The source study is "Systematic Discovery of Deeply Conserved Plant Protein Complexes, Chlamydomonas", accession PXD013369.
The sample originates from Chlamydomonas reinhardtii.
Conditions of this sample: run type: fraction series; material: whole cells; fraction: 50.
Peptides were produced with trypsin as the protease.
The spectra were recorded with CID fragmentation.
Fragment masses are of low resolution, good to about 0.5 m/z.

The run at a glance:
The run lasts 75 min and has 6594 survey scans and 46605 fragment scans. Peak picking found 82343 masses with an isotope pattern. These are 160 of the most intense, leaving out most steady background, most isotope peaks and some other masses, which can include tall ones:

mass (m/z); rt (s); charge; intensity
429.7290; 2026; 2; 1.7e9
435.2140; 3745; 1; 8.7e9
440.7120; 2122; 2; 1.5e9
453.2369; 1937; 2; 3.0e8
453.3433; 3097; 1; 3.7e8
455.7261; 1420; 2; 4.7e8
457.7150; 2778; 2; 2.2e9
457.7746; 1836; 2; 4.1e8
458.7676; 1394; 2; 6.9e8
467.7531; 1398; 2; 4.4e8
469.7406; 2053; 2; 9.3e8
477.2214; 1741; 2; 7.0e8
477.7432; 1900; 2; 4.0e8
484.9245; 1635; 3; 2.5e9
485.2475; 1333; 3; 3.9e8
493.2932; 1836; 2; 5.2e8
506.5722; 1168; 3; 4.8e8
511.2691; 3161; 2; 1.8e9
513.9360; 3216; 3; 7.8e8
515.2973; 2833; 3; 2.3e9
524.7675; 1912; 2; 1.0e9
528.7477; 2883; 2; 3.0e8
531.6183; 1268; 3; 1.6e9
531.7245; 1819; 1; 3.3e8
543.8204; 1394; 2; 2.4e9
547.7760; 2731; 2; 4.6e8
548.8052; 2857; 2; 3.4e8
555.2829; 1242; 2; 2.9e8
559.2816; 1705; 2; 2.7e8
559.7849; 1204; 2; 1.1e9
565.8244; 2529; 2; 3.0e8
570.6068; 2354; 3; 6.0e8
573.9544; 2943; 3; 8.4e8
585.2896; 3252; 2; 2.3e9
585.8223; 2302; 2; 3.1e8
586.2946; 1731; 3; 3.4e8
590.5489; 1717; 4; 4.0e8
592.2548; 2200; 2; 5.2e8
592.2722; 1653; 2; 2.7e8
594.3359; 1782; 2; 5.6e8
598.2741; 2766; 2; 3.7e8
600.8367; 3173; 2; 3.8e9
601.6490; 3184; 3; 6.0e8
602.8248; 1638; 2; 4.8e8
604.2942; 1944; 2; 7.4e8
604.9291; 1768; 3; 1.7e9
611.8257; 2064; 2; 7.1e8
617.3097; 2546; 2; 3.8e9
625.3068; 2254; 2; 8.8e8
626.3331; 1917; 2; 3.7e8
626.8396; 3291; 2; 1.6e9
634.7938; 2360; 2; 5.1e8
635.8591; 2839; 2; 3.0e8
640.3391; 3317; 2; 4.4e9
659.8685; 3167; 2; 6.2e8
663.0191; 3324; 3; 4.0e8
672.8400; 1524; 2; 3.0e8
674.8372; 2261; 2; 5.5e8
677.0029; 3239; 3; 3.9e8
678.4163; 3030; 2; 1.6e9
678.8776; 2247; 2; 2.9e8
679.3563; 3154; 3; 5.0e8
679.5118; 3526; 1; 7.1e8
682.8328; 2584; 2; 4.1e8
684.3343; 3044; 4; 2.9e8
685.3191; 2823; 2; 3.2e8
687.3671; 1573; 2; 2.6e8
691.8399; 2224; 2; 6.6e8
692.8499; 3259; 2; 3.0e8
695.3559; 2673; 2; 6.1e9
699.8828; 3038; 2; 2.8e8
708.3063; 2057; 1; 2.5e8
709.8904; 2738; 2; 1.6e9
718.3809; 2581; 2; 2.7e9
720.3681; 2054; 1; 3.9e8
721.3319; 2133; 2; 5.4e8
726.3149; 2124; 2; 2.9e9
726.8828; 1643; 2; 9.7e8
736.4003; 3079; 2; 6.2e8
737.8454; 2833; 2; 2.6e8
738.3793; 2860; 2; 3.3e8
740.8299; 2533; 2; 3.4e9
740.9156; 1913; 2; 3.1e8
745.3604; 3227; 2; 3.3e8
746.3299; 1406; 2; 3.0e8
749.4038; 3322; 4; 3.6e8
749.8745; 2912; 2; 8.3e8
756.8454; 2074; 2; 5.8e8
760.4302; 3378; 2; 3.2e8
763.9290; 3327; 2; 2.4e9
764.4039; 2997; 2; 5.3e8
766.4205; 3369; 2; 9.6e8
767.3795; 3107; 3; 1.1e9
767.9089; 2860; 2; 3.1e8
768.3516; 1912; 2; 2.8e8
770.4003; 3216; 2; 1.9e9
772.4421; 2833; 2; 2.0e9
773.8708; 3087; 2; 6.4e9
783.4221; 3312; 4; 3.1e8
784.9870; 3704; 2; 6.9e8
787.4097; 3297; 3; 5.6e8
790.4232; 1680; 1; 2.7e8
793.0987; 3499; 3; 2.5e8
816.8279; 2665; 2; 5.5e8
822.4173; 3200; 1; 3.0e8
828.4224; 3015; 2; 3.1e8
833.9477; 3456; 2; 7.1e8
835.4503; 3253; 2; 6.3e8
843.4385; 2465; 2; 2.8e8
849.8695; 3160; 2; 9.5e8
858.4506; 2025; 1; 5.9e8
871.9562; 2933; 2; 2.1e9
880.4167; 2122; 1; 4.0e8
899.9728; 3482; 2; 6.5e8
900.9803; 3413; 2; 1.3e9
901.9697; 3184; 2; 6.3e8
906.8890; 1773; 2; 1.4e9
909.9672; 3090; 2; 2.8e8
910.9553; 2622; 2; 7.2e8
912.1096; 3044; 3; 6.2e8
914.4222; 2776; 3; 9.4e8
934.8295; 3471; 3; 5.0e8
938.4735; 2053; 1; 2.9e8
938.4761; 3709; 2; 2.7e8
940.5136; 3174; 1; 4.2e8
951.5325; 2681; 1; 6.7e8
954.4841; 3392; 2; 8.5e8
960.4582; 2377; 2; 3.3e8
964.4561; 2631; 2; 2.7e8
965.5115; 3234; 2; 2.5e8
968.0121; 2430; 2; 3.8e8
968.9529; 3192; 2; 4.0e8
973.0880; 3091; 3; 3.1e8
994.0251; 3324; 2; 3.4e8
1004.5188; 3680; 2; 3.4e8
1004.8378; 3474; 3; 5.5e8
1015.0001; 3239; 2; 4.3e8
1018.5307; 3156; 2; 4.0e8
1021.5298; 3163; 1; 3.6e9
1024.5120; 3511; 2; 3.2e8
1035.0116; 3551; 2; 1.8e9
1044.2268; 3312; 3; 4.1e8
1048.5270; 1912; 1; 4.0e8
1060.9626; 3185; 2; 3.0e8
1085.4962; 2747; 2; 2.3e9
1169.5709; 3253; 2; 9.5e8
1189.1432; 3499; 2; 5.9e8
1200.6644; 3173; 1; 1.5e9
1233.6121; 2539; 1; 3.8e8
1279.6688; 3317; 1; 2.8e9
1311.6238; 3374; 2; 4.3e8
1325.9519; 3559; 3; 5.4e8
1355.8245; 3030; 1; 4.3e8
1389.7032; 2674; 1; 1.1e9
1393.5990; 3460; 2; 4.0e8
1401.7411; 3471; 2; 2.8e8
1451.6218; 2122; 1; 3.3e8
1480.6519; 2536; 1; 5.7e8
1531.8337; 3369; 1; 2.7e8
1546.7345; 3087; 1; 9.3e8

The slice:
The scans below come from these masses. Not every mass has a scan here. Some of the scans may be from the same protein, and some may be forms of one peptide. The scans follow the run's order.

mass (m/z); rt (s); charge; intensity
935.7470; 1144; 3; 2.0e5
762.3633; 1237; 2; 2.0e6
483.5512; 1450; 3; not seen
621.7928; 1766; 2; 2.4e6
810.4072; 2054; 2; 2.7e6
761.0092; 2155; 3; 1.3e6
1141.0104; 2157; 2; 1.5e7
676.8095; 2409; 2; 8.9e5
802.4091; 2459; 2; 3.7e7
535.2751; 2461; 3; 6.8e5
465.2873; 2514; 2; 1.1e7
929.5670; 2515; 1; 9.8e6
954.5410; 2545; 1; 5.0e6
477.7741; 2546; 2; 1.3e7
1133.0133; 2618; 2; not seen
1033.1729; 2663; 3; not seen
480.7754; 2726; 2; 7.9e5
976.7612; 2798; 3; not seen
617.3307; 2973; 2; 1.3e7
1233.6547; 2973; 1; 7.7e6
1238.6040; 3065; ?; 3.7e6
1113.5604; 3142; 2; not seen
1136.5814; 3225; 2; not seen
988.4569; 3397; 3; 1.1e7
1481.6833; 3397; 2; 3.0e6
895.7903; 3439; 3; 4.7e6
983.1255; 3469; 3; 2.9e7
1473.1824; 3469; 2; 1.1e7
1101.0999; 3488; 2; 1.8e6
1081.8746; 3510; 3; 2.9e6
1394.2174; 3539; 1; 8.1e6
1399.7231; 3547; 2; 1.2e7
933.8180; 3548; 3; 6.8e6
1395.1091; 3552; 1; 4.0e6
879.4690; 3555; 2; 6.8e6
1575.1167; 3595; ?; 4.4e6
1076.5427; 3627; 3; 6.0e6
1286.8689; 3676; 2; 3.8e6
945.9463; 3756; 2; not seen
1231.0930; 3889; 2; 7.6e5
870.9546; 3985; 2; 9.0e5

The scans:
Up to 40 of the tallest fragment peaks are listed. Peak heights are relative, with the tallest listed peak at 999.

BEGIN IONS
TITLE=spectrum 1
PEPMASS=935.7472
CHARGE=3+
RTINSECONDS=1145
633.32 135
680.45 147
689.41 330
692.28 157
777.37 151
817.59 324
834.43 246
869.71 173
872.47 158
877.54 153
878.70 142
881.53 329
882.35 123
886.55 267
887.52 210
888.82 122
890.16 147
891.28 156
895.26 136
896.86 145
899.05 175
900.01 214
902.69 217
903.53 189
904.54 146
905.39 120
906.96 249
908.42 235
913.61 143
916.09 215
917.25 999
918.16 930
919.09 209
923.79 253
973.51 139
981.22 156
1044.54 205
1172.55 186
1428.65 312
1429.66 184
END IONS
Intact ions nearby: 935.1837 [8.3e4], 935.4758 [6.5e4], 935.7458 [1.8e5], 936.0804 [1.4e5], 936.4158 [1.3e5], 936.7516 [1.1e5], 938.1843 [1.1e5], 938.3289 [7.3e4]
What each peak is: 633.32 is y7, 777.37 is y9, 834.43 is y10, 689.41 is y17++, 817.59 is y21++, 881.53 is y23++, 917.25 is y24++, 981.22 is y25++, 973.51 is b10, 1044.54 is b11, 1172.55 is b13, 1428.65 is b17, 913.61 is b22-H2O++, 1429.66 is b17 isotope
Call: SAGQEDAGEQAGAGGAAGPSSSGAGGSGTSAAAR, 90%
Source protein: Uncharacterized protein (CHLRE_03g196100v5, A8IWR3)

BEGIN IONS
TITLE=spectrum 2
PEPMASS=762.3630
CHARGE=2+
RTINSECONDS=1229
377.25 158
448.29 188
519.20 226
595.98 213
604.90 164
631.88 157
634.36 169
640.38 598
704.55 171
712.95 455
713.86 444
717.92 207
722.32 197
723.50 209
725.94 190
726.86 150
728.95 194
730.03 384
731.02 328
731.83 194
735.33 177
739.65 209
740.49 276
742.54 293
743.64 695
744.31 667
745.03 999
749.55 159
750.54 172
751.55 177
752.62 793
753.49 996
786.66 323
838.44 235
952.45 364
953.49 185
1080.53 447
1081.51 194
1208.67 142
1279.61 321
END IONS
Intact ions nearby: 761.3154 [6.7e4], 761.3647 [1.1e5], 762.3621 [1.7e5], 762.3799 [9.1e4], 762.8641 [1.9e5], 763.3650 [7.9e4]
What each peak is: 377.25 is y3, 448.29 is y4, 519.20 is y5, 838.44 is y8, 952.45 is y9, 1080.53 is y10, 1208.67 is y11, 604.90 is y11++, 1279.61 is y12, 640.38 is y12++, 595.98 is y11-H2O++, 753.49 is precursor-H2O++, 953.49 is y9 isotope, 1081.51 is y10 isotope
Call: MIAQQNSTMAATEK, 99%
Source protein: Protein kinase domain-containing protein (CHLRE_17g717100v5, A0A2K3CQ32)

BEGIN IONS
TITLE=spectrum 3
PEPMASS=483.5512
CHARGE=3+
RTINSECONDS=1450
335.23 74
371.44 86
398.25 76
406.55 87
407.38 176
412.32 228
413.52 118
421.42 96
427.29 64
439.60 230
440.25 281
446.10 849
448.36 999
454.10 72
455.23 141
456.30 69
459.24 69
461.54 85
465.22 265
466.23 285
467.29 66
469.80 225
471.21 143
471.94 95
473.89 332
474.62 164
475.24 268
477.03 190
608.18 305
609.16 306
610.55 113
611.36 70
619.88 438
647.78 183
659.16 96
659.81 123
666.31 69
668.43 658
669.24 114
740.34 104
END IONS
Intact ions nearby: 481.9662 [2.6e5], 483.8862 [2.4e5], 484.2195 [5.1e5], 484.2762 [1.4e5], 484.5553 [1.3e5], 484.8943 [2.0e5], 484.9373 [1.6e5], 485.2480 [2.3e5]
What each peak is: 335.23 is y2, 608.18 is y5, 466.23 is y8++, 619.88 is y10++, 668.43 is y11++, 446.10 is y11+++, 421.42 is b7++, 412.32 is b7-H2O++
Call: LPFC(+57.02)HSVGSEC(+57.02)R, 99%
Source protein: Uncharacterized protein (CHLRE_06g251400v5, A8HYN3)

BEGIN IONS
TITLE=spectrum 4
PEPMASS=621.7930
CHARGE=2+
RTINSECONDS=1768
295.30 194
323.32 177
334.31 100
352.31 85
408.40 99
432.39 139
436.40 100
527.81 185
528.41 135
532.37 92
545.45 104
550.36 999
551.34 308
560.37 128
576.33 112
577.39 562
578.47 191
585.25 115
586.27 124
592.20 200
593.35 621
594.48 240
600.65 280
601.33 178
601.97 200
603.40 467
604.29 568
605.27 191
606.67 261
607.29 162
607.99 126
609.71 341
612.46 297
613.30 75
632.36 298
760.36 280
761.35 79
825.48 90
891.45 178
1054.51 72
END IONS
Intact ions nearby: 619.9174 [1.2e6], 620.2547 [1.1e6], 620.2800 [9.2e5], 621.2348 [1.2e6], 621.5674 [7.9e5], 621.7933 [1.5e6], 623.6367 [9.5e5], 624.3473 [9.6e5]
What each peak is: 432.39 is y3, 545.45 is y4, 632.36 is y5, 760.36 is y6, 891.45 is y7, 1054.51 is y8, 527.81 is y8++, 352.31 is b3, 334.31 is b3-H2O, 593.35 is b5-H2O, 594.48 is b5-H2O isotope, 761.35 is y6 isotope
Call: STYMQSLQER, 99%
Source protein: Uncharacterized protein (CHLRE_06g251400v5, A8HYN3)

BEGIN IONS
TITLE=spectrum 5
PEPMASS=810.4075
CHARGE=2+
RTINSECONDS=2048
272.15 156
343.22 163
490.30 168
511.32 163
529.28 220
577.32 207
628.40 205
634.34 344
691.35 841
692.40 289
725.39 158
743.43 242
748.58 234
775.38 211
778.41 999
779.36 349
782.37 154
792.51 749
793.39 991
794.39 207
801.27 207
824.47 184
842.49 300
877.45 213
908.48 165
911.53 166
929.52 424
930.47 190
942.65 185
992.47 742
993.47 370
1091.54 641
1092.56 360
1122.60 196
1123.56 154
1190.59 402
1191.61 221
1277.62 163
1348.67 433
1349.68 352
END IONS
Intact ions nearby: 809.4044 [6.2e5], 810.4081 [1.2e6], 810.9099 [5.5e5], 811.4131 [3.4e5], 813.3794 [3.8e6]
What each peak is: 272.15 is y2, 343.22 is y3, 490.30 is y4, 577.32 is y5, 634.34 is y6, 691.35 is y7, 778.41 is y8, 877.45 is y9, 992.47 is y10, 1091.54 is y11, 1190.59 is y12, 529.28 is b6, 628.40 is b7, 743.43 is b8, 842.49 is b9, 929.52 is b10, 1277.62 is b14, 1348.67 is b15, 511.32 is b6-H2O, 725.39 is b8-H2O, 824.47 is b9-H2O, 911.53 is b10-H2O, 801.27 is precursor-H2O++, 692.40 is y7 isotope, 779.36 is y8 isotope, 930.47 is b10 isotope, 993.47 is y10 isotope, 1092.56 is y11 isotope, 1191.61 is y12 isotope, 1349.68 is b15 isotope
Call: SGSVVVVDVSGGSM(+15.99)APR, 99%
Source protein: 3-carboxymuconate cyclase (CHLRE_06g265300v5, A0A2K3DMY6)

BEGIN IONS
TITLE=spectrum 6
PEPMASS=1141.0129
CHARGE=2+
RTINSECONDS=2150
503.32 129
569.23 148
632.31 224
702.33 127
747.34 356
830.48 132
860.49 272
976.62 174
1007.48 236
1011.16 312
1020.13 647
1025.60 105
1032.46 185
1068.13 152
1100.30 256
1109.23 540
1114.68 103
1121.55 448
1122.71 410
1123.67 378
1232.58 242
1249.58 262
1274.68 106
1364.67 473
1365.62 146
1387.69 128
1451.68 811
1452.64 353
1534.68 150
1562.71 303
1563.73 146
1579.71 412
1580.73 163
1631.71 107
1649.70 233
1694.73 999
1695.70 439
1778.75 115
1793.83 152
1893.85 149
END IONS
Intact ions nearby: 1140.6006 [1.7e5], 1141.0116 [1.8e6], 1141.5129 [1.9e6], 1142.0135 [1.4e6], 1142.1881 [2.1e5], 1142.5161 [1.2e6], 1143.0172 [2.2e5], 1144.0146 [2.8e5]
What each peak is: 503.32 is y4, 632.31 is y5, 747.34 is y6, 860.49 is y7, 1007.48 is y8, 1121.55 is y9, 1249.58 is y10, 1364.67 is y11, 1451.68 is y12, 1579.71 is y13, 1694.73 is y14, 1793.83 is y15, 976.62 is y17++, 1020.13 is y18++, 702.33 is b7, 830.48 is b8, 1032.46 is b10, 1274.68 is b12, 1534.68 is b14, 1649.70 is b15, 1778.75 is b16, 1893.85 is b17, 1232.58 is y10-NH3, 1562.71 is y13-NH3, 1011.16 is y18-H2O++, 569.23 is b6-H2O, 1631.71 is b15-H2O, 1365.62 is y11 isotope, 1452.64 is y12 isotope, 1563.73 is y13-NH3 isotope, 1580.73 is y13 isotope, 1695.70 is y14 isotope
Call: LESGTVDQSDQNM(+15.99)LDEDQLK, 99%
Source protein: Ferredoxin (FDX2, Q2HZ25)

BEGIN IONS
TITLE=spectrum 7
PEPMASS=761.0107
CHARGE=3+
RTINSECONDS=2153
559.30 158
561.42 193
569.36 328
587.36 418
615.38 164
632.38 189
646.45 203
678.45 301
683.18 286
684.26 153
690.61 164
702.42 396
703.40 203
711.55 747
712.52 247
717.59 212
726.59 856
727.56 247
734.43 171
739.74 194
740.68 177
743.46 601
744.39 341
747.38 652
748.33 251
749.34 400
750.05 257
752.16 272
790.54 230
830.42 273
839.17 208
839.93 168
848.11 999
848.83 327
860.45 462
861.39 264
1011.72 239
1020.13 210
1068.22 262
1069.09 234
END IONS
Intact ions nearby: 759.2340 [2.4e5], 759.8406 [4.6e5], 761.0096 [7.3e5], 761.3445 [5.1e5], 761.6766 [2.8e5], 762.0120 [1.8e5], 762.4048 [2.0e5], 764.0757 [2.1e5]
The same neutral mass as scan 6, in a different charge state and at about the same time. The peaks in common include scan 6's b8, y5, y6, y7 and y18++.
What each peak is: 632.38 is y5, 747.38 is y6, 860.45 is y7, 561.42 is y9++, 683.18 is y11++, 726.59 is y12++, 790.54 is y13++, 848.11 is y14++, 1020.13 is y18++, 587.36 is b6, 830.42 is b8, 711.55 is b13++, 1068.22 is b19++, 569.36 is b6-H2O, 559.30 is a6, 702.42 is b7 or b13-H2O++, 748.33 is y6 isotope, 861.39 is y7 isotope
Call: LESGTVDQSDQNM(+15.99)LDEDQLK, 90%
Source protein: Ferredoxin (FDX2, Q2HZ25)

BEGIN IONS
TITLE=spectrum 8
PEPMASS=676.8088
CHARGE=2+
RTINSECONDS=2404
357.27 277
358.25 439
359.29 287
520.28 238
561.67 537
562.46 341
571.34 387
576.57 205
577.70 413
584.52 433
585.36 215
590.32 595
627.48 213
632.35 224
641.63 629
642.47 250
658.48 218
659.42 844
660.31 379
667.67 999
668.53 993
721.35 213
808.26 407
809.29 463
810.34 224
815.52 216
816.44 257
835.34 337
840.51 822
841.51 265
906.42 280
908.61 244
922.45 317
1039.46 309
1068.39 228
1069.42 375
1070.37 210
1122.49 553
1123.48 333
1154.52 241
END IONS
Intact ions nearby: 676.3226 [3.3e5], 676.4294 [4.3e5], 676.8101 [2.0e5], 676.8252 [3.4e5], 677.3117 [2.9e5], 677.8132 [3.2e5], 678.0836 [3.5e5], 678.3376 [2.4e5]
What each peak is: 590.32 is y6, 721.35 is y7, 835.34 is y8, 906.42 is y9, 1122.49 is y11, 561.67 is y11++, 627.48 is y12++, 632.35 is b6, 667.67 is precursor-H2O++, 1123.48 is y11 isotope
Call: VMSEANMGGMLGR, 99%
Source protein: Protein kinase domain-containing protein (CHLRE_17g717100v5, A0A2K3CQ32)

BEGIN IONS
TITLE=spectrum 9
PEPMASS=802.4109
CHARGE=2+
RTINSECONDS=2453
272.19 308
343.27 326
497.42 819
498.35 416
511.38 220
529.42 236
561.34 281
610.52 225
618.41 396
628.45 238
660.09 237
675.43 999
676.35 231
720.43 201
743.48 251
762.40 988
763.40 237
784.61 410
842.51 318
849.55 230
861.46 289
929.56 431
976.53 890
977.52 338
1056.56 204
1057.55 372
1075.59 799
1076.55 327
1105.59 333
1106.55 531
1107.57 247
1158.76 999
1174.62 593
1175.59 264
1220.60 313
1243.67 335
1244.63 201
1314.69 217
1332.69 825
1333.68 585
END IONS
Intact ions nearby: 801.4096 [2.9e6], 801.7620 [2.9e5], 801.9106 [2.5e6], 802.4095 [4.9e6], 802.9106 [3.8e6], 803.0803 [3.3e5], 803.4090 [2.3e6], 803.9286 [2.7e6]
Compared with scan 5, the neutral mass is about 15.99 Da lighter. The peaks in common include scan 5's b6, b7, b8, b9, b10, y2 and y3. Moved by the same mass: scan 5's b15 to 1332.69, y5 to 561.34, y6 to 618.41, y7 to 675.43, y8 to 762.40.
What each peak is: 272.19 is y2, 343.27 is y3, 561.34 is y5, 618.41 is y6, 675.43 is y7, 762.40 is y8, 861.46 is y9, 976.53 is y10, 1075.59 is y11, 1174.62 is y12, 529.42 is b6, 628.45 is b7, 743.48 is b8, 842.51 is b9, 929.56 is b10, 1332.69 is b15, 511.38 is b6-H2O, 610.52 is b7-H2O, 1243.67 is b14-H2O, 1314.69 is b15-H2O, 676.35 is y7 isotope, 763.40 is y8 isotope, 977.52 is y10 isotope, 1076.55 is y11 isotope, 1175.59 is y12 isotope, 1244.63 is b14-H2O isotope, 1333.68 is b15 isotope
Call: SGSVVVVDVSGGSMAPR, 99%
Source protein: 3-carboxymuconate cyclase (CHLRE_06g265300v5, A0A2K3DMY6)

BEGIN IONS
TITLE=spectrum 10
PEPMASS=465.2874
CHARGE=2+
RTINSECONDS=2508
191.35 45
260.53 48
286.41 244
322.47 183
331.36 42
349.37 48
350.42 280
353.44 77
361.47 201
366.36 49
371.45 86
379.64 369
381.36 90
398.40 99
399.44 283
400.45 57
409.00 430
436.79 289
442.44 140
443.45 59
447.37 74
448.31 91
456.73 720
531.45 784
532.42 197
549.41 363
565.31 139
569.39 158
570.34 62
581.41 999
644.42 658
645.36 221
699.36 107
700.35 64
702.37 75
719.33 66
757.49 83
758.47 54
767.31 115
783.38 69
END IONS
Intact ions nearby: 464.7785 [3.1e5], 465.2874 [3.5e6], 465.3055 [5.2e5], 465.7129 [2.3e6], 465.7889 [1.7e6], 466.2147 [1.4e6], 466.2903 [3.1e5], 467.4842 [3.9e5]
What each peak is: 260.53 is y2, 361.47 is y3, 531.45 is y5, 644.42 is y6, 757.49 is y7, 379.64 is y7++, 436.79 is y8++, 286.41 is b3, 399.44 is b4, 569.39 is b6, 783.38 is b8, 381.36 is b4-H2O, 442.44 is y4-H2O or a5, 456.73 is precursor-H2O++, 400.45 is b4 isotope, 532.42 is y5 isotope, 570.34 is b6 isotope, 645.36 is y6 isotope
Call: GDILAVTIK, 99%
Source protein: 3-carboxymuconate cyclase (CHLRE_06g265300v5, A0A2K3DMY6)

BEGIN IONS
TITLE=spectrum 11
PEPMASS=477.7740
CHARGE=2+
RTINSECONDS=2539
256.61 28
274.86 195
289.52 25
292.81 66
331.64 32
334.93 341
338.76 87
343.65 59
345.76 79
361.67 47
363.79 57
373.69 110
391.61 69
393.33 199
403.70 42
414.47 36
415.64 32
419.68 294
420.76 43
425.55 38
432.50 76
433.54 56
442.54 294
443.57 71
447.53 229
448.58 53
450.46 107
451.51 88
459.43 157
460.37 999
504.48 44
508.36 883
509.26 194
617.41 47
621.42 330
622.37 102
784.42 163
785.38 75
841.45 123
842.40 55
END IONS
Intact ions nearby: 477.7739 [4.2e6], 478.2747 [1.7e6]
What each peak is: 508.36 is y4, 621.42 is y5, 784.42 is y6, 841.45 is y7, 447.53 is b4, 504.48 is b5, 617.41 is b6, 448.58 is b4 isotope, 509.26 is y4 isotope, 622.37 is y5 isotope, 785.38 is y6 isotope, 842.40 is y7 isotope
Call: LGYIGLYR, 99%
Source protein: 3-carboxymuconate cyclase (CHLRE_06g265300v5, A0A2K3DMY6)

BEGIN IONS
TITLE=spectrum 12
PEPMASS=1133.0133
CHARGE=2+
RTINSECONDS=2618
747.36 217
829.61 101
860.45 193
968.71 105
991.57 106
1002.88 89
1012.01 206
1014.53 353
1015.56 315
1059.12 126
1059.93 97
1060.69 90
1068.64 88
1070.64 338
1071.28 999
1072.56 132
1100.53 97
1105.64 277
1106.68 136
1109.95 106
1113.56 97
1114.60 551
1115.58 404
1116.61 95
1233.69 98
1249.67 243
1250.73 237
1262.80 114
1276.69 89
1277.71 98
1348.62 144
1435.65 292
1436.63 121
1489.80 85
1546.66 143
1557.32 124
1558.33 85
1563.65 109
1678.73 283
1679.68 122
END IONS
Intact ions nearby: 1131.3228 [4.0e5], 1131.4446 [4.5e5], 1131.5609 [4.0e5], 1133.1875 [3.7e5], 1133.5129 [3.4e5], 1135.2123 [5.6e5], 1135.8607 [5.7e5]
Compared with scan 7, this peptide measures about 16.00 Da lighter. Recurring here: scan 7's y6 and y7. Shifted by that mass, divided by the ion's charge: scan 7's y18++ to 1012.01.
What each peak is: 747.36 is y6, 860.45 is y7, 991.57 is y8, 1105.64 is y9, 1233.69 is y10, 1348.62 is y11, 1435.65 is y12, 1563.65 is y13, 1678.73 is y14, 968.71 is y17++, 1012.01 is y18++, 1546.66 is y13-NH3, 1014.53 is b10-H2O, 1106.68 is y9 isotope, 1436.63 is y12 isotope, 1679.68 is y14 isotope
Call: LESGTVDQSDQNMLDEDQLK, 99%
Source protein: Ferredoxin (FDX2, Q2HZ25)

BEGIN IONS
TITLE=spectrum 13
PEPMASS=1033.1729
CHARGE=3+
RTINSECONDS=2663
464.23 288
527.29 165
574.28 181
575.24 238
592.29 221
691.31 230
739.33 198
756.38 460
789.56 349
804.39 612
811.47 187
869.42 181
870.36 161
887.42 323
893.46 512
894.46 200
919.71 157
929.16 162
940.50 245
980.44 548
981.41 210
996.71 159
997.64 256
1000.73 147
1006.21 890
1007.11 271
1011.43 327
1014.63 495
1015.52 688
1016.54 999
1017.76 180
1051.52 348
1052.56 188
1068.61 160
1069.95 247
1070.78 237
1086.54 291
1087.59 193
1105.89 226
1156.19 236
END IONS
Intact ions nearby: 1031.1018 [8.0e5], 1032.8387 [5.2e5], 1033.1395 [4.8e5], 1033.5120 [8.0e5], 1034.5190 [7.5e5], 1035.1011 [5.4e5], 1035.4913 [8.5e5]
What each peak is: 893.46 is y9, 980.44 is y10, 1051.52 is y11, 929.16 is y21++, 1006.21 is y23++, 1069.95 is y25++, 1105.89 is y26++, 1156.19 is y27++, 887.42 is b9, 1086.54 is b12, 869.42 is b9-H2O, 940.50 is b10-H2O, 1068.61 is b12-H2O, 1014.63 is b24-H2O++, 894.46 is y9 isotope, 981.41 is y10 isotope, 1052.56 is y11 isotope, 1087.59 is b12 isotope
Call: EQAAMLAATAAGPGPGPAAAANGVASPTSGTSTSR with an M+1 precursor, 60%; alternatively none of these, 40%
Source protein: Protein kinase domain-containing protein (CHLRE_17g717100v5, A0A2K3CQ32), if the peptide is right

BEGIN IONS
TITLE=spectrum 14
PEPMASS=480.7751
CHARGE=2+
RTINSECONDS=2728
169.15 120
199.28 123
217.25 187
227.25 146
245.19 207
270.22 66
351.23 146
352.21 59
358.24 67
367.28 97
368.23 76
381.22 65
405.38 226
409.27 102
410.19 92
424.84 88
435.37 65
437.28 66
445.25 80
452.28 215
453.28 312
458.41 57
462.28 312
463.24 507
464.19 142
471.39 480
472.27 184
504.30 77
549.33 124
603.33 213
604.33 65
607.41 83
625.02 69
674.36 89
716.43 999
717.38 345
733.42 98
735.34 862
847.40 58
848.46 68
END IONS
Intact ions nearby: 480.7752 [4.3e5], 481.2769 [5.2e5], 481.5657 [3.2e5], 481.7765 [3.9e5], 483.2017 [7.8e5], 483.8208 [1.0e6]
What each peak is: 504.30 is y4, 603.33 is y5, 716.43 is y6, 847.40 is y7, 245.19 is b2, 358.24 is b3, 227.25 is b2-H2O, 217.25 is a2, 471.39 is precursor-H2O++, 604.33 is y5 isotope, 717.38 is y6 isotope
Call: LMLVDEIK, 99%
Source protein: Protein kinase domain-containing protein (CHLRE_17g717100v5, A0A2K3CQ32)

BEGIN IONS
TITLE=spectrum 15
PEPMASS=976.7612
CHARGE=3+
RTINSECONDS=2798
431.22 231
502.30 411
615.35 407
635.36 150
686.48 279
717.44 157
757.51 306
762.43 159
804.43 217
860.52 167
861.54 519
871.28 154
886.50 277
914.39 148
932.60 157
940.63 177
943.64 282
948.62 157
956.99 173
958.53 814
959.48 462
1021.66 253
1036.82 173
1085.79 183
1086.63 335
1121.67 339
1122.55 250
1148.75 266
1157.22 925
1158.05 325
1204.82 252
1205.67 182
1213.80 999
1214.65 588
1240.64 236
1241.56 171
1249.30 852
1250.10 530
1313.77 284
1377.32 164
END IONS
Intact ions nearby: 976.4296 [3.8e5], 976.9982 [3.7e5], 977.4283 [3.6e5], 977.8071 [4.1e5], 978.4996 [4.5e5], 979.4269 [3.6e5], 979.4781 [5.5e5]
What each peak is: 431.22 is y3, 502.30 is y4, 615.35 is y5, 686.48 is y6, 757.51 is y7, 886.50 is y8, 1085.79 is b19++, 1121.67 is b20++, 1157.22 is b21++, 1213.80 is b22++, 1249.30 is b23++, 1377.32 is b25++, 1021.66 is b18++ or y19-H2O++
Call: HM(+15.99)QQQQADGEAGEEEDELEAALAQQR with an M+1 precursor, 85%; alternatively none of these, 15%
Source protein: Protein kinase domain-containing protein (CHLRE_17g717100v5, A0A2K3CQ32)

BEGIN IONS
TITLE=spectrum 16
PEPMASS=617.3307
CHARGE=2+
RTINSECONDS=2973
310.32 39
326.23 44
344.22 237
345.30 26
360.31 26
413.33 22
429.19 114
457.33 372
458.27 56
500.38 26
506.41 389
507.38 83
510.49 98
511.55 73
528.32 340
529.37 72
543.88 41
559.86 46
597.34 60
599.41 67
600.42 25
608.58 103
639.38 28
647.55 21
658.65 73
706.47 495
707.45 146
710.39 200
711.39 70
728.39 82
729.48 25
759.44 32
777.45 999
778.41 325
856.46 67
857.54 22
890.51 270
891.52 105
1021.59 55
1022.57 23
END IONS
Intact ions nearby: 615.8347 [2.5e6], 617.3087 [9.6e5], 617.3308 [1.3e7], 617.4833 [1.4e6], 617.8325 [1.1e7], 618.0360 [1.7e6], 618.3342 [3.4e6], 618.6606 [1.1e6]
What each peak is: 506.41 is y4, 706.47 is y6, 777.45 is y7, 890.51 is y8, 1021.59 is y9, 559.86 is y10++, 344.22 is b3, 457.33 is b4, 528.32 is b5, 728.39 is b7, 759.44 is y7-H2O, 326.23 is b3-H2O, 597.34 is b6-H2O, 710.39 is b7-H2O, 429.19 is a4, 500.38 is a5, 608.58 is precursor-H2O++, 458.27 is b4 isotope, 507.38 is y4 isotope, 529.37 is b5 isotope, 707.45 is y6 isotope, 711.39 is b7-H2O isotope, 729.48 is b7 isotope, 778.41 is y7 isotope, 891.52 is y8 isotope, 1022.57 is y9 isotope
Call: DPMLASIPVYK, 99%
Source protein: 3-carboxymuconate cyclase (CHLRE_06g265300v5, A0A2K3DMY6)

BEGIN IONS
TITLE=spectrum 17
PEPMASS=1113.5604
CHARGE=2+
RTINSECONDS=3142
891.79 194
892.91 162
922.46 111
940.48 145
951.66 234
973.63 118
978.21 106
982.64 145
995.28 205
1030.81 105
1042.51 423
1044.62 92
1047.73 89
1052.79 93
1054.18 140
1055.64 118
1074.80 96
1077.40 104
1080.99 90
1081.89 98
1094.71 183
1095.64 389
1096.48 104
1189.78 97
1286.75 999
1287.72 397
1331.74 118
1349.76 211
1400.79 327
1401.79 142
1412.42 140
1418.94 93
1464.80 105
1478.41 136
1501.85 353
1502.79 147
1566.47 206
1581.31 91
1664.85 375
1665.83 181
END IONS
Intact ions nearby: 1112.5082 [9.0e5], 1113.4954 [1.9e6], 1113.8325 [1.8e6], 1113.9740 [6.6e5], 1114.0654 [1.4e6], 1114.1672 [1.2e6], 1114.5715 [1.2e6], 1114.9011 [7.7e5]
What each peak is: 973.63 is y9, 1074.80 is y10, 1189.78 is y11, 1286.75 is y12, 1400.79 is y13, 1501.85 is y14, 1664.85 is y15, 982.64 is y18++, 940.48 is b8, 922.46 is b8-H2O, 1349.76 is b12-NH3, 1287.72 is y12 isotope, 1401.79 is y13 isotope, 1502.79 is y14 isotope, 1665.83 is y15 isotope
Call: VYEGIYTNPDTLEESVVAVK, 90%
Source protein: Protein kinase domain-containing protein (CHLRE_17g717100v5, A0A2K3CQ32)

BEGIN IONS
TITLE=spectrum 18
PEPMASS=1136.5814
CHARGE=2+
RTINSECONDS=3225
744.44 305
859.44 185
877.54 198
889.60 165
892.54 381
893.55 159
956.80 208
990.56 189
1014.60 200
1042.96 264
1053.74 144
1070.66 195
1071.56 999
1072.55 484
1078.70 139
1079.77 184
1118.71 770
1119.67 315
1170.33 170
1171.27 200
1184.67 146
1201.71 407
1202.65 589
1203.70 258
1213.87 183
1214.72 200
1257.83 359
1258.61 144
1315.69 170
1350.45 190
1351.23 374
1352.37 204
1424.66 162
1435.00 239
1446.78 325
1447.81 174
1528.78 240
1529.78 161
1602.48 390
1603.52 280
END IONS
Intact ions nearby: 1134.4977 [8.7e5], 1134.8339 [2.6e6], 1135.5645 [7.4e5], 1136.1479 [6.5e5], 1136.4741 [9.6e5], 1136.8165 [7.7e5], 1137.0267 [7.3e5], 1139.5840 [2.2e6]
What each peak is: 744.44 is y8, 859.44 is y9, 1071.56 is y11, 1202.65 is y12, 1315.69 is y13, 1446.78 is y14, 1070.66 is b9, 1201.71 is b10, 1528.78 is b13, 892.54 is b16++, 1184.67 is b10-NH3 or y12-H2O, 1072.55 is y11 isotope, 1203.70 is y12 isotope, 1447.81 is y14 isotope, 1529.78 is b13 isotope
Call: DLKLENIMLMPDDGPTGTIAK, 90%
Source protein: Protein kinase domain-containing protein (CHLRE_17g717100v5, A0A2K3CQ32)

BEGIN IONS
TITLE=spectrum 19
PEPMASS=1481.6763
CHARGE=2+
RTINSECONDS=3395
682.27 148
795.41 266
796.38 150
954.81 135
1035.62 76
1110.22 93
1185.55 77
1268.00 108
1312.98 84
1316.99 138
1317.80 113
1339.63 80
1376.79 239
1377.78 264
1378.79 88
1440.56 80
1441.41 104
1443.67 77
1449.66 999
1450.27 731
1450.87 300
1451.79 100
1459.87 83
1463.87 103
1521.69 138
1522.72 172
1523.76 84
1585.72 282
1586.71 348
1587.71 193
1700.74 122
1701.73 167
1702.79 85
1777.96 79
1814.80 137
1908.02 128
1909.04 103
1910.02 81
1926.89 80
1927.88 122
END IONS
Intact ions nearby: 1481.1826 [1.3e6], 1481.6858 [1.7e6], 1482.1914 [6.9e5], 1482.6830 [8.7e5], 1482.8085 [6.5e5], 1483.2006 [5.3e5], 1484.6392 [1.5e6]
What each peak is: 682.27 is y5, 795.41 is y6, 1185.55 is y10, 1443.67 is y12, 1585.72 is y14, 1700.74 is y15, 1926.89 is y17, 1316.99 is y23++, 1035.62 is b9, 1376.79 is b12, 796.38 is y6 isotope, 1586.71 is y14 isotope
Call: TIDVEADKYLLDAAEEAGM(+15.99)DLPYSC(+57.02)R with an M+1 precursor, 90%
Source protein: Ferredoxin (FDX2, Q2HZ25)

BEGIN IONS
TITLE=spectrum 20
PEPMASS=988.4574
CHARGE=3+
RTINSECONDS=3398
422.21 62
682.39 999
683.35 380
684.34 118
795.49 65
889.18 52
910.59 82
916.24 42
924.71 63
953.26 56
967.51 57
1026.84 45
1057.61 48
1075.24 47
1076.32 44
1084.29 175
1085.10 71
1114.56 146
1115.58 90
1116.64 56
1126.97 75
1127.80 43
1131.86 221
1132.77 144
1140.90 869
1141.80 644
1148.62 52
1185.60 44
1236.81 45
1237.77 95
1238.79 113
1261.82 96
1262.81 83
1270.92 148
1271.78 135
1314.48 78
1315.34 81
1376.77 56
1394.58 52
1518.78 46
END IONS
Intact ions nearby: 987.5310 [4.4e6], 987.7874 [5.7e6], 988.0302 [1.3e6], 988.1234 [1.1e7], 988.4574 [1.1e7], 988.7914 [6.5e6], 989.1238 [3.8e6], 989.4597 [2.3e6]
What each peak is: 422.21 is y3, 682.39 is y5, 795.49 is y6, 910.59 is y7, 1057.61 is y8, 1114.56 is y9, 1185.60 is y10, 1148.62 is b10, 1261.82 is b11, 1376.77 is b12, 1518.78 is b14, 889.18 is b16++, 924.71 is b17++, 953.26 is b18++, 1026.84 is b19++, 1084.29 is b20++, 1140.90 is b21++, 1270.92 is b23++, 1394.58 is b25++, 1075.24 is b20-H2O++, 1131.86 is b21-H2O++, 683.35 is y5 isotope, 1115.58 is y9 isotope, 1262.81 is b11 isotope
Call: TIDVEADKYLLDAAEEAGM(+15.99)DLPYSC(+57.02)R with an M+2 precursor, 99%
Source protein: Ferredoxin (FDX2, Q2HZ25)

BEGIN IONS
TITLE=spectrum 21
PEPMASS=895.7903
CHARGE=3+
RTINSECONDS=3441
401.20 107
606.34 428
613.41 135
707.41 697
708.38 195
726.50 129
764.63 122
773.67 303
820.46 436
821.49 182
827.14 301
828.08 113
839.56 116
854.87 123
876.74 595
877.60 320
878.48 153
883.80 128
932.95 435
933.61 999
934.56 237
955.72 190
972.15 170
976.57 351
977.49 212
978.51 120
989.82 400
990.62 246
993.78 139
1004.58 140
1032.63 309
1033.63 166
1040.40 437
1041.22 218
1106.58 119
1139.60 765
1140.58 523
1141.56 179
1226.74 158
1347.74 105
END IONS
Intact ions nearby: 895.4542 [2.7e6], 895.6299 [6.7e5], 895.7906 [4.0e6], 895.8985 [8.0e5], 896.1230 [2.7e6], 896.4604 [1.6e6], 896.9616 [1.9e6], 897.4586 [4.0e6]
What each peak is: 606.34 is y5, 707.41 is y6, 820.46 is y7, 933.61 is y8, 1032.63 is y9, 1347.74 is y12, 773.67 is y14++, 854.87 is y15++, 976.57 is b9, 1139.60 is b10, 827.14 is b15++, 876.74 is b16++, 932.95 is b17++, 989.82 is b18++, 1040.40 is b19++, 764.63 is y14-H2O++, 708.38 is y6 isotope, 821.49 is y7 isotope, 934.56 is y8 isotope, 977.49 is b9 isotope, 1033.63 is y9 isotope, 1140.58 is b10 isotope
Call: QGFVLTC(+57.02)VAYPTSDIVILTDQESK with an M+1 precursor, 90%
Source protein: Ferredoxin (FDX2, Q2HZ25)

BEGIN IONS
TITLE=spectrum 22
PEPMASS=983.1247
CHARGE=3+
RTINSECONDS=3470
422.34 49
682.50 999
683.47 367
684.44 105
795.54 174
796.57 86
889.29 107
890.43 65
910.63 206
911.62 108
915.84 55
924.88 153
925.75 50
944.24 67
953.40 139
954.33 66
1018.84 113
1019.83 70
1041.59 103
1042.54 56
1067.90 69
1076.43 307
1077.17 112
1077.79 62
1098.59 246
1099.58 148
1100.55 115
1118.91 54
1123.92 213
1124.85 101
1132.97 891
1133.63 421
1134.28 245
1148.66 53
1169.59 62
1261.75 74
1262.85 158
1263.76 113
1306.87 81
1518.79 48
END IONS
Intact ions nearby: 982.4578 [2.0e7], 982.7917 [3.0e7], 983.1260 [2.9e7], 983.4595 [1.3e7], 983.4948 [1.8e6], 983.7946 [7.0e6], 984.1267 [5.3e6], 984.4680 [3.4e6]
What each peak is: 422.34 is y3, 682.50 is y5, 795.54 is y6, 910.63 is y7, 1041.59 is y8, 1098.59 is y9, 1169.59 is y10, 1148.66 is b10, 1261.75 is b11, 1518.79 is b14, 889.29 is b16++, 924.88 is b17++, 953.40 is b18++, 1018.84 is b19++, 1076.43 is b20++, 1132.97 is b21++, 1262.85 is b23++, 944.24 is b18-H2O++, 1123.92 is b21-H2O++, 683.47 is y5 isotope, 796.57 is y6 isotope, 911.62 is y7 isotope, 1042.54 is y8 isotope, 1099.58 is y9 isotope
Call: TIDVEADKYLLDAAEEAGMDLPYSC(+57.02)R with an M+2 precursor, 90%
Source protein: Ferredoxin (FDX2, Q2HZ25)

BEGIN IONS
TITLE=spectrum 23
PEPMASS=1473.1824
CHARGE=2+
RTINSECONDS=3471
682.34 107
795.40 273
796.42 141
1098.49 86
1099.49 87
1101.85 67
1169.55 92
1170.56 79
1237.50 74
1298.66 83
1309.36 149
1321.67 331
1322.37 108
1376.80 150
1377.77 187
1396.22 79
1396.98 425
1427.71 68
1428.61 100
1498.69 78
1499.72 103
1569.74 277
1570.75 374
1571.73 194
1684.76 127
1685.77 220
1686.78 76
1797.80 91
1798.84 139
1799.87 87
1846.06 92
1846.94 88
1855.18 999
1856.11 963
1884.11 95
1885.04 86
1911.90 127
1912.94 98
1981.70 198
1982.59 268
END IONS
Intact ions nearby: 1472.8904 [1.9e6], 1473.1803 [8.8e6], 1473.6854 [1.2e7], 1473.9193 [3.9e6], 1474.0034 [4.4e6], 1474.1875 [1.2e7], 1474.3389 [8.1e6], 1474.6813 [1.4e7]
What each peak is: 682.34 is y5, 795.40 is y6, 1098.49 is y9, 1169.55 is y10, 1298.66 is y11, 1427.71 is y12, 1498.69 is y13, 1569.74 is y14, 1684.76 is y15, 1797.80 is y16, 1101.85 is y19++, 1376.80 is b12, 796.42 is y6 isotope, 1170.56 is y10 isotope
Call: TIDVEADKYLLDAAEEAGMDLPYSC(+57.02)R, 90%
Source protein: Ferredoxin (FDX2, Q2HZ25)

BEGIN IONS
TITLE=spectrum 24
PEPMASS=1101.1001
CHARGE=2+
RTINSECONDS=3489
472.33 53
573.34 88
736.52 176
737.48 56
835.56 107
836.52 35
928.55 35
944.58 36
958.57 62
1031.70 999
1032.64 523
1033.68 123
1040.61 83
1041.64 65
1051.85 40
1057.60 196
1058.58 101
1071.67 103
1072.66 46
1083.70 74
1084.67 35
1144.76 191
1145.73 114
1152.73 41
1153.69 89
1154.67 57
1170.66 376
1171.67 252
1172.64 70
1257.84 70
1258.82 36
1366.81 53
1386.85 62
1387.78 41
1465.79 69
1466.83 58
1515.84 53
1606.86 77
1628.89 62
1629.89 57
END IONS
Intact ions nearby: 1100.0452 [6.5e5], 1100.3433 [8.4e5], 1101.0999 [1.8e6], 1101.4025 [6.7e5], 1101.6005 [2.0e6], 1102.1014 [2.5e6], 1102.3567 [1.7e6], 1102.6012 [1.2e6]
What each peak is: 472.33 is y4, 573.34 is y5, 736.52 is y6, 835.56 is y7, 1031.70 is y9, 1144.76 is y10, 1257.84 is y11, 1386.85 is y12, 1515.84 is y13, 1051.85 is y18++, 944.58 is b8, 1057.60 is b9, 1170.66 is b10, 1366.81 is b12, 1465.79 is b13, 1628.89 is b14, 1040.61 is b9-NH3, 1152.73 is b10-H2O, 1153.69 is b10-NH3, 737.48 is y6 isotope, 836.52 is y7 isotope, 1032.64 is y9 isotope, 1041.64 is b9-NH3 isotope, 1058.58 is b9 isotope, 1145.73 is y10 isotope, 1154.67 is b10-NH3 isotope, 1171.67 is b10 isotope, 1258.82 is y11 isotope, 1387.78 is y12 isotope, 1466.83 is b13 isotope
Call: VLVENMEELLPVVYTPTVR, 99%
Source protein: Uncharacterized protein (CHLRE_06g251400v5, A8HYN3)

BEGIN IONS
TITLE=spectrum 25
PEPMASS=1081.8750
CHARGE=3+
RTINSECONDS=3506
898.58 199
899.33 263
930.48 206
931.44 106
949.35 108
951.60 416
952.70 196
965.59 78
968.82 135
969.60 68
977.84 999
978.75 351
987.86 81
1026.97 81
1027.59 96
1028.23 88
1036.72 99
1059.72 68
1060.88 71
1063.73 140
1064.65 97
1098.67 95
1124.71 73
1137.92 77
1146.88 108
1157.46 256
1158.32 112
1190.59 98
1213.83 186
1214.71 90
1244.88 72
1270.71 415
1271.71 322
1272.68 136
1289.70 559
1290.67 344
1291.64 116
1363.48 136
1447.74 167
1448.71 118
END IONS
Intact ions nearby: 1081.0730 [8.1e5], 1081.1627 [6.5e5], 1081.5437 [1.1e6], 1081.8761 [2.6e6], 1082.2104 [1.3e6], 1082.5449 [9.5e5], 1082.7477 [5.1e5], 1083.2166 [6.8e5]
What each peak is: 951.60 is y9, 1098.67 is y10, 1270.71 is y12, 898.58 is y17++, 949.35 is y18++, 977.84 is y19++, 1026.97 is y20++, 1157.46 is y22++, 1213.83 is y23++, 1363.48 is y26++, 930.48 is b9, 1190.59 is b11, 1289.70 is b12, 1447.74 is b14, 1146.88 is b22++, 1244.88 is b24++, 931.44 is b9 isotope, 952.70 is y9 isotope, 1271.71 is y12 isotope, 1290.67 is b12 isotope, 1448.71 is b14 isotope
Call: ISDSDPTTLM(+15.99)LVGTPVDTLGDFPVSVTYSAK with an M+1 precursor, 90%
Source protein: 3-carboxymuconate cyclase (CHLRE_06g265300v5, A0A2K3DMY6)

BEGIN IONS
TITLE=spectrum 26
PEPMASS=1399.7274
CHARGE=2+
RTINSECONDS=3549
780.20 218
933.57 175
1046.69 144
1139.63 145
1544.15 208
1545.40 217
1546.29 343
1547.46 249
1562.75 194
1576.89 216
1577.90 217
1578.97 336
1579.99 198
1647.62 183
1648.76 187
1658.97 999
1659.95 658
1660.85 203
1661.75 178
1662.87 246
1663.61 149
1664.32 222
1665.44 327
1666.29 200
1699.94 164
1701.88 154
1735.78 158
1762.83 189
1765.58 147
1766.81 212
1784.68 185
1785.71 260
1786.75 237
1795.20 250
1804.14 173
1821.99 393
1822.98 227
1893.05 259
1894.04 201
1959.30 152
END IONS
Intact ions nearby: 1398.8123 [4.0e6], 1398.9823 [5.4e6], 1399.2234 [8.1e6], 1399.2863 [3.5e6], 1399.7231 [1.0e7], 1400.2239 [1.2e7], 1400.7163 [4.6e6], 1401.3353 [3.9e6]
What each peak is: 933.57 is y8, 1046.69 is y9, 1658.97 is y15, 1821.99 is y16, 1893.05 is y17, 1139.63 is b10, 1659.95 is y15 isotope, 1822.98 is y16 isotope, 1894.04 is y17 isotope
Call: QGFVLTC(+57.02)VAYPTSDIVILTDQESKL with an M+1 precursor, 60%; alternatively none of these, 40%
Source protein: Ferredoxin (FDX2, Q2HZ25), if the peptide is right

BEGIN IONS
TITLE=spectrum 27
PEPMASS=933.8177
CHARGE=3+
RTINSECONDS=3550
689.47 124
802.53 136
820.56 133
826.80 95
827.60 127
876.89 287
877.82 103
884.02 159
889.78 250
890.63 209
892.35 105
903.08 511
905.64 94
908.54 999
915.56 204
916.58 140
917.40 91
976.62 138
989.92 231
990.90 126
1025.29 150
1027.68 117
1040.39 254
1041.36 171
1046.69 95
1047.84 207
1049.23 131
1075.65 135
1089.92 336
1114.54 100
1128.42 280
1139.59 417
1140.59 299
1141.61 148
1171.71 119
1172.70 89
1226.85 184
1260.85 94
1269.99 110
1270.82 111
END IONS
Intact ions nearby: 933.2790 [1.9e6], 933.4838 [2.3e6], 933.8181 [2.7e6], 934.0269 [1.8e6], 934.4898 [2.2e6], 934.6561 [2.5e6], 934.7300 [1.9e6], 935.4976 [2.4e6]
What each peak is: 820.56 is y7, 1046.69 is y9, 905.64 is b8, 976.62 is b9, 1139.59 is b10, 989.92 is b18++, 1040.39 is b19++, 1269.99 is b23++, 802.53 is y7-H2O, 915.56 is y8-H2O, 916.58 is y8-H2O isotope, 1140.59 is b10 isotope
Call: QGFVLTC(+57.02)VAYPTSDIVILTDQESKL with an M+2 precursor, 60%; alternatively none of these, 40%
Source protein: Ferredoxin (FDX2, Q2HZ25), if the peptide is right

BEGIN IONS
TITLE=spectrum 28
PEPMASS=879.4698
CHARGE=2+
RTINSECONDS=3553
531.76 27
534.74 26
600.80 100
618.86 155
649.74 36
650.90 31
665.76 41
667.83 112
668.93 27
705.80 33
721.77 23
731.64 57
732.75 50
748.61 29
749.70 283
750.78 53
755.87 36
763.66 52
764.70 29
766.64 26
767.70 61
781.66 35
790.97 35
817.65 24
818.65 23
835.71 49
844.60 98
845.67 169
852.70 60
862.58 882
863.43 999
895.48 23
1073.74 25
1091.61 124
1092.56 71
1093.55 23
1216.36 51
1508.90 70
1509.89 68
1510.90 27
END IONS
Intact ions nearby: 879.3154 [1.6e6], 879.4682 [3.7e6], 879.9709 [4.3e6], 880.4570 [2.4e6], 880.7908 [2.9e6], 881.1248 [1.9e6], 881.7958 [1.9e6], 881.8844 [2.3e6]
What each peak is: 895.48 is y9, 1091.61 is y11, 863.43 is b9, 1508.90 is b16, 845.67 is b9-H2O, 1092.56 is y11 isotope, 1509.89 is b16 isotope
Call: QLLAAGLPVSSMGLAVAC(+57.02), 90%
Source protein: 3-carboxymuconate cyclase (CHLRE_06g265300v5, A0A2K3DMY6)

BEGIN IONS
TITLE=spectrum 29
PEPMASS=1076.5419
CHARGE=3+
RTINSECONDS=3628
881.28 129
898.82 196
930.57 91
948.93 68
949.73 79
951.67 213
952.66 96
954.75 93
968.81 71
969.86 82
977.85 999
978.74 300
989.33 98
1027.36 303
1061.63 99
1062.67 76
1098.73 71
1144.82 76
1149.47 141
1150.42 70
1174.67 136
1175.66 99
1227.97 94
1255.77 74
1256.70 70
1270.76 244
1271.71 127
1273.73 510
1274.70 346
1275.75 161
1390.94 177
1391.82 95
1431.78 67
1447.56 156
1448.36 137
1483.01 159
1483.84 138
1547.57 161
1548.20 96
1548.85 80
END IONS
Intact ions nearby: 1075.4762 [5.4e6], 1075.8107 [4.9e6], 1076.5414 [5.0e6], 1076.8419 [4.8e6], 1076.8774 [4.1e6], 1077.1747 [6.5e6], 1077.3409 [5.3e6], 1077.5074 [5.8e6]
What each peak is: 951.67 is y9, 1098.73 is y10, 1270.76 is y12, 898.82 is y17++, 977.85 is y19++, 1027.36 is y20++, 1149.47 is y22++, 930.57 is b9, 1061.63 is b10, 1174.67 is b11, 1273.73 is b12, 1431.78 is b14, 968.81 is y19-H2O++, 1447.56 is y28-H2O++, 1255.77 is b12-H2O, 952.66 is y9 isotope, 1062.67 is b10 isotope, 1175.66 is b11 isotope, 1256.70 is b12-H2O isotope, 1271.71 is y12 isotope, 1274.70 is b12 isotope
Call: ISDSDPTTLMLVGTPVDTLGDFPVSVTYSAK with an M+1 precursor, 90%
Source protein: 3-carboxymuconate cyclase (CHLRE_06g265300v5, A0A2K3DMY6)

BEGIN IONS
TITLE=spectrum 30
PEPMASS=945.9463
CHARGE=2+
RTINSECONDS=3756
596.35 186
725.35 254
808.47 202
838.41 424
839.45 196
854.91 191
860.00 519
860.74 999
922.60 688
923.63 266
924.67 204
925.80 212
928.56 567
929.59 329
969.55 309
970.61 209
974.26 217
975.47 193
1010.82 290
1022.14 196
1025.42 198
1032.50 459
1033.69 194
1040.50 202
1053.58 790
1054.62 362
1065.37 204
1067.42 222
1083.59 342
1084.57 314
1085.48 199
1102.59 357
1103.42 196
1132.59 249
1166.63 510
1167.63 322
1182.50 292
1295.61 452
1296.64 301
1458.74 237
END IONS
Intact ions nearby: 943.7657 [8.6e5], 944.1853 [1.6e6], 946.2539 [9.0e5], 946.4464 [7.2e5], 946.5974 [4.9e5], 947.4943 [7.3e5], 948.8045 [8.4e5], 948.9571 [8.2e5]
What each peak is: 922.60 is y8, 1053.58 is y9, 1166.63 is y10, 1295.61 is y11, 1458.74 is y12, 860.00 is y14++, 596.35 is b5, 725.35 is b6, 838.41 is b7, 969.55 is b8, 839.45 is b7 isotope, 923.63 is y8 isotope, 970.61 is b8 isotope, 1054.62 is y9 isotope, 1167.63 is y10 isotope, 1296.64 is y11 isotope
Call: GDPYYELMDEFLTAVK, 90%
Source protein: Uncharacterized protein (CHLRE_06g251400v5, A8HYN3)

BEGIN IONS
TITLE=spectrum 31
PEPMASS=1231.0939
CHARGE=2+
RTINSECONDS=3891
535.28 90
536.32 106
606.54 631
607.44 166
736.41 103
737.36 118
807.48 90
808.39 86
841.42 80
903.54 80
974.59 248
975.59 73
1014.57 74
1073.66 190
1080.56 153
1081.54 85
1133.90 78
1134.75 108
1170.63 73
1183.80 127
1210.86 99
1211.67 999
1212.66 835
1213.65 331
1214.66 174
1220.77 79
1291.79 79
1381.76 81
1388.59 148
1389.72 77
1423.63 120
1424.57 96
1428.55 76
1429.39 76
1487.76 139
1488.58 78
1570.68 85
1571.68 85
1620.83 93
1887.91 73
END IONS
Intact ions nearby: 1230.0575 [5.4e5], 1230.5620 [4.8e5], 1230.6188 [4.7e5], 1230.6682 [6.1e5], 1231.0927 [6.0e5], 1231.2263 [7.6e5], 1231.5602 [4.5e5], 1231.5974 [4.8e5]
What each peak is: 903.54 is y8, 974.59 is y9, 1073.66 is y10, 1220.77 is y11, 1291.79 is y12, 1620.83 is y15, 841.42 is b8, 1170.63 is b11, 1388.59 is b13, 1487.76 is b14, 1887.91 is b18, 975.59 is y9 isotope, 1389.72 is b13 isotope, 1488.58 is b14 isotope
Call: (+42.01)-MEGVDPAVEEAAFVADDVSNIIK, 90%
Source protein: Dynein light chain Tctex1 (CHLRE_01g004250v5, O64980)

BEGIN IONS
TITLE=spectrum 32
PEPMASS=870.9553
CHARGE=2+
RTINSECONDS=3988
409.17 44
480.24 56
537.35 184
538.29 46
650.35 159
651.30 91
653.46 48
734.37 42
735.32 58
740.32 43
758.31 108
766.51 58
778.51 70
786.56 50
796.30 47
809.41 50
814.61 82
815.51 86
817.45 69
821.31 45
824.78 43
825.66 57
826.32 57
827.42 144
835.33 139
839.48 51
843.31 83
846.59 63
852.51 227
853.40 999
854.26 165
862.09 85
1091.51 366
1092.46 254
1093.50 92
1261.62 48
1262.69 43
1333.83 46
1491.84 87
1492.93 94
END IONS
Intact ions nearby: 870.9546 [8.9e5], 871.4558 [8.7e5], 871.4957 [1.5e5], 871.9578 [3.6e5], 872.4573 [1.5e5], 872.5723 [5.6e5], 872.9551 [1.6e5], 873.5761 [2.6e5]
Relative to scan 28, the neutral mass is about 17.03 Da lighter. The peaks in common include scan 28's y11. Shifted by that mass: that scan's b9 to 846.59, b16 to 1491.84.
What each peak is: 1091.51 is y11, 1261.62 is y13, 409.17 is b4, 480.24 is b5, 537.35 is b6, 650.35 is b7, 846.59 is b9, 1491.84 is b16, 862.09 is precursor-H2O++, 538.29 is b6 isotope, 1092.46 is y11 isotope, 1262.69 is y13 isotope, 1492.93 is b16 isotope
Call: (-17.03)-QLLAAGLPVSSMGLAVAC(+57.02), 90%
Source protein: 3-carboxymuconate cyclase (CHLRE_06g265300v5, A0A2K3DMY6)

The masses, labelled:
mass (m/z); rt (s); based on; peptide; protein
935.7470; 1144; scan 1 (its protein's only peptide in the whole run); SAGQEDAGEQAGAGGAAGPSSSGAGGSGTSAAAR; Uncharacterized protein (A8IWR3) (rests on one peptide)
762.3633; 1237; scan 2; MIAQQNSTMAATEK; Protein kinase domain-containing protein (A0A2K3CQ32)
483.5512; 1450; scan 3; LPFC(+57.02)HSVGSEC(+57.02)R; Uncharacterized protein (A8HYN3)
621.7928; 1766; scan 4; STYMQSLQER; Uncharacterized protein (A8HYN3)
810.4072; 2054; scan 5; SGSVVVVDVSGGSM(+15.99)APR; 3-carboxymuconate cyclase (A0A2K3DMY6)
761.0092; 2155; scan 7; LESGTVDQSDQNM(+15.99)LDEDQLK; FDX2
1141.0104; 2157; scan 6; LESGTVDQSDQNM(+15.99)LDEDQLK; FDX2
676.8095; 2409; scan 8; VMSEANMGGMLGR; Protein kinase domain-containing protein (A0A2K3CQ32)
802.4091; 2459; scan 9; SGSVVVVDVSGGSMAPR; 3-carboxymuconate cyclase (A0A2K3DMY6)
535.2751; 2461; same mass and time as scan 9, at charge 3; SGSVVVVDVSGGSMAPR; 3-carboxymuconate cyclase (A0A2K3DMY6)
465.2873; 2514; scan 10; GDILAVTIK; 3-carboxymuconate cyclase (A0A2K3DMY6)
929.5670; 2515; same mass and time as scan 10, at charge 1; GDILAVTIK; 3-carboxymuconate cyclase (A0A2K3DMY6)
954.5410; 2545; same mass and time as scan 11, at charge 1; LGYIGLYR; 3-carboxymuconate cyclase (A0A2K3DMY6)
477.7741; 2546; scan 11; LGYIGLYR; 3-carboxymuconate cyclase (A0A2K3DMY6)
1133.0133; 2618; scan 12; LESGTVDQSDQNMLDEDQLK; FDX2
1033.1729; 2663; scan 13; EQAAMLAATAAGPGPGPAAAANGVASPTSGTSTSR with an M+1 precursor (uncertain); Protein kinase domain-containing protein (A0A2K3CQ32), if the peptide is right
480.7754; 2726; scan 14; LMLVDEIK; Protein kinase domain-containing protein (A0A2K3CQ32)
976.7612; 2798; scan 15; HM(+15.99)QQQQADGEAGEEEDELEAALAQQR with an M+1 precursor; Protein kinase domain-containing protein (A0A2K3CQ32)
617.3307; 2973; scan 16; DPMLASIPVYK; 3-carboxymuconate cyclase (A0A2K3DMY6)
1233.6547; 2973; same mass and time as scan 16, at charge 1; DPMLASIPVYK; 3-carboxymuconate cyclase (A0A2K3DMY6)
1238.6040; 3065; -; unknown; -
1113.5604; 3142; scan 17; VYEGIYTNPDTLEESVVAVK; Protein kinase domain-containing protein (A0A2K3CQ32)
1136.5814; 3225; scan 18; DLKLENIMLMPDDGPTGTIAK; Protein kinase domain-containing protein (A0A2K3CQ32)
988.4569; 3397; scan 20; TIDVEADKYLLDAAEEAGM(+15.99)DLPYSC(+57.02)R with an M+2 precursor; FDX2
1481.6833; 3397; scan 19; TIDVEADKYLLDAAEEAGM(+15.99)DLPYSC(+57.02)R with an M+1 precursor; FDX2
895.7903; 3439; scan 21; QGFVLTC(+57.02)VAYPTSDIVILTDQESK with an M+1 precursor; FDX2
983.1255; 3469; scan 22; TIDVEADKYLLDAAEEAGMDLPYSC(+57.02)R with an M+2 precursor; FDX2
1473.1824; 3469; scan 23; TIDVEADKYLLDAAEEAGMDLPYSC(+57.02)R; FDX2
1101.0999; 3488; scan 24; VLVENMEELLPVVYTPTVR; Uncharacterized protein (A8HYN3)
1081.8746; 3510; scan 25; ISDSDPTTLM(+15.99)LVGTPVDTLGDFPVSVTYSAK with an M+1 precursor; 3-carboxymuconate cyclase (A0A2K3DMY6)
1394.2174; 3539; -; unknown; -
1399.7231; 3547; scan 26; QGFVLTC(+57.02)VAYPTSDIVILTDQESKL with an M+1 precursor (uncertain); FDX2, if the peptide is right
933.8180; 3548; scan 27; QGFVLTC(+57.02)VAYPTSDIVILTDQESKL with an M+2 precursor (uncertain); FDX2, if the peptide is right
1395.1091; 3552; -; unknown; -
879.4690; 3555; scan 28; QLLAAGLPVSSMGLAVAC(+57.02); 3-carboxymuconate cyclase (A0A2K3DMY6)
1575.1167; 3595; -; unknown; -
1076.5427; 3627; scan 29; ISDSDPTTLMLVGTPVDTLGDFPVSVTYSAK with an M+1 precursor; 3-carboxymuconate cyclase (A0A2K3DMY6)
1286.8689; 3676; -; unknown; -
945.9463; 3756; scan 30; GDPYYELMDEFLTAVK; Uncharacterized protein (A8HYN3)
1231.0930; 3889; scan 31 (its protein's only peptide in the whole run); (+42.01)-MEGVDPAVEEAAFVADDVSNIIK; Dynein light chain Tctex1 (O64980) (rests on one peptide)
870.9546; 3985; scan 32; (-17.03)-QLLAAGLPVSSMGLAVAC(+57.02); 3-carboxymuconate cyclase (A0A2K3DMY6)

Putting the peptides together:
- Scans 2, 8, 14, 15, 17 and 18: 6 peptides of Protein kinase domain-containing protein (CHLRE_17g717100v5, A0A2K3CQ32). These scans cover residues 92-111, 223-243, 264-276, 278-303, 511-524 and 602-609 of its 688 residues. Scan 13 may belong here too.
- Scans 3, 4, 24 and 30: 4 peptides of Uncharacterized protein (CHLRE_06g251400v5, A8HYN3). These scans cover residues 128-137, 145-163, 275-290 and 413-424 of its 617 residues.
- Scans 5, 9, 10, 11, 16, 25, 28, 29 and 32: 6 peptides of 3-carboxymuconate cyclase (CHLRE_06g265300v5, A0A2K3DMY6). These scans cover residues 120-150, 210-218, 226-233, 296-306 and 399-433 of its 433 residues.
- Scans 6, 7, 12, 19, 20, 21, 22 and 23: 3 peptides of Ferredoxin (FDX2, Q2HZ25). These scans cover residues 43-68 and 79-122 of its 123 residues. Scans 26 and 27 may belong here too.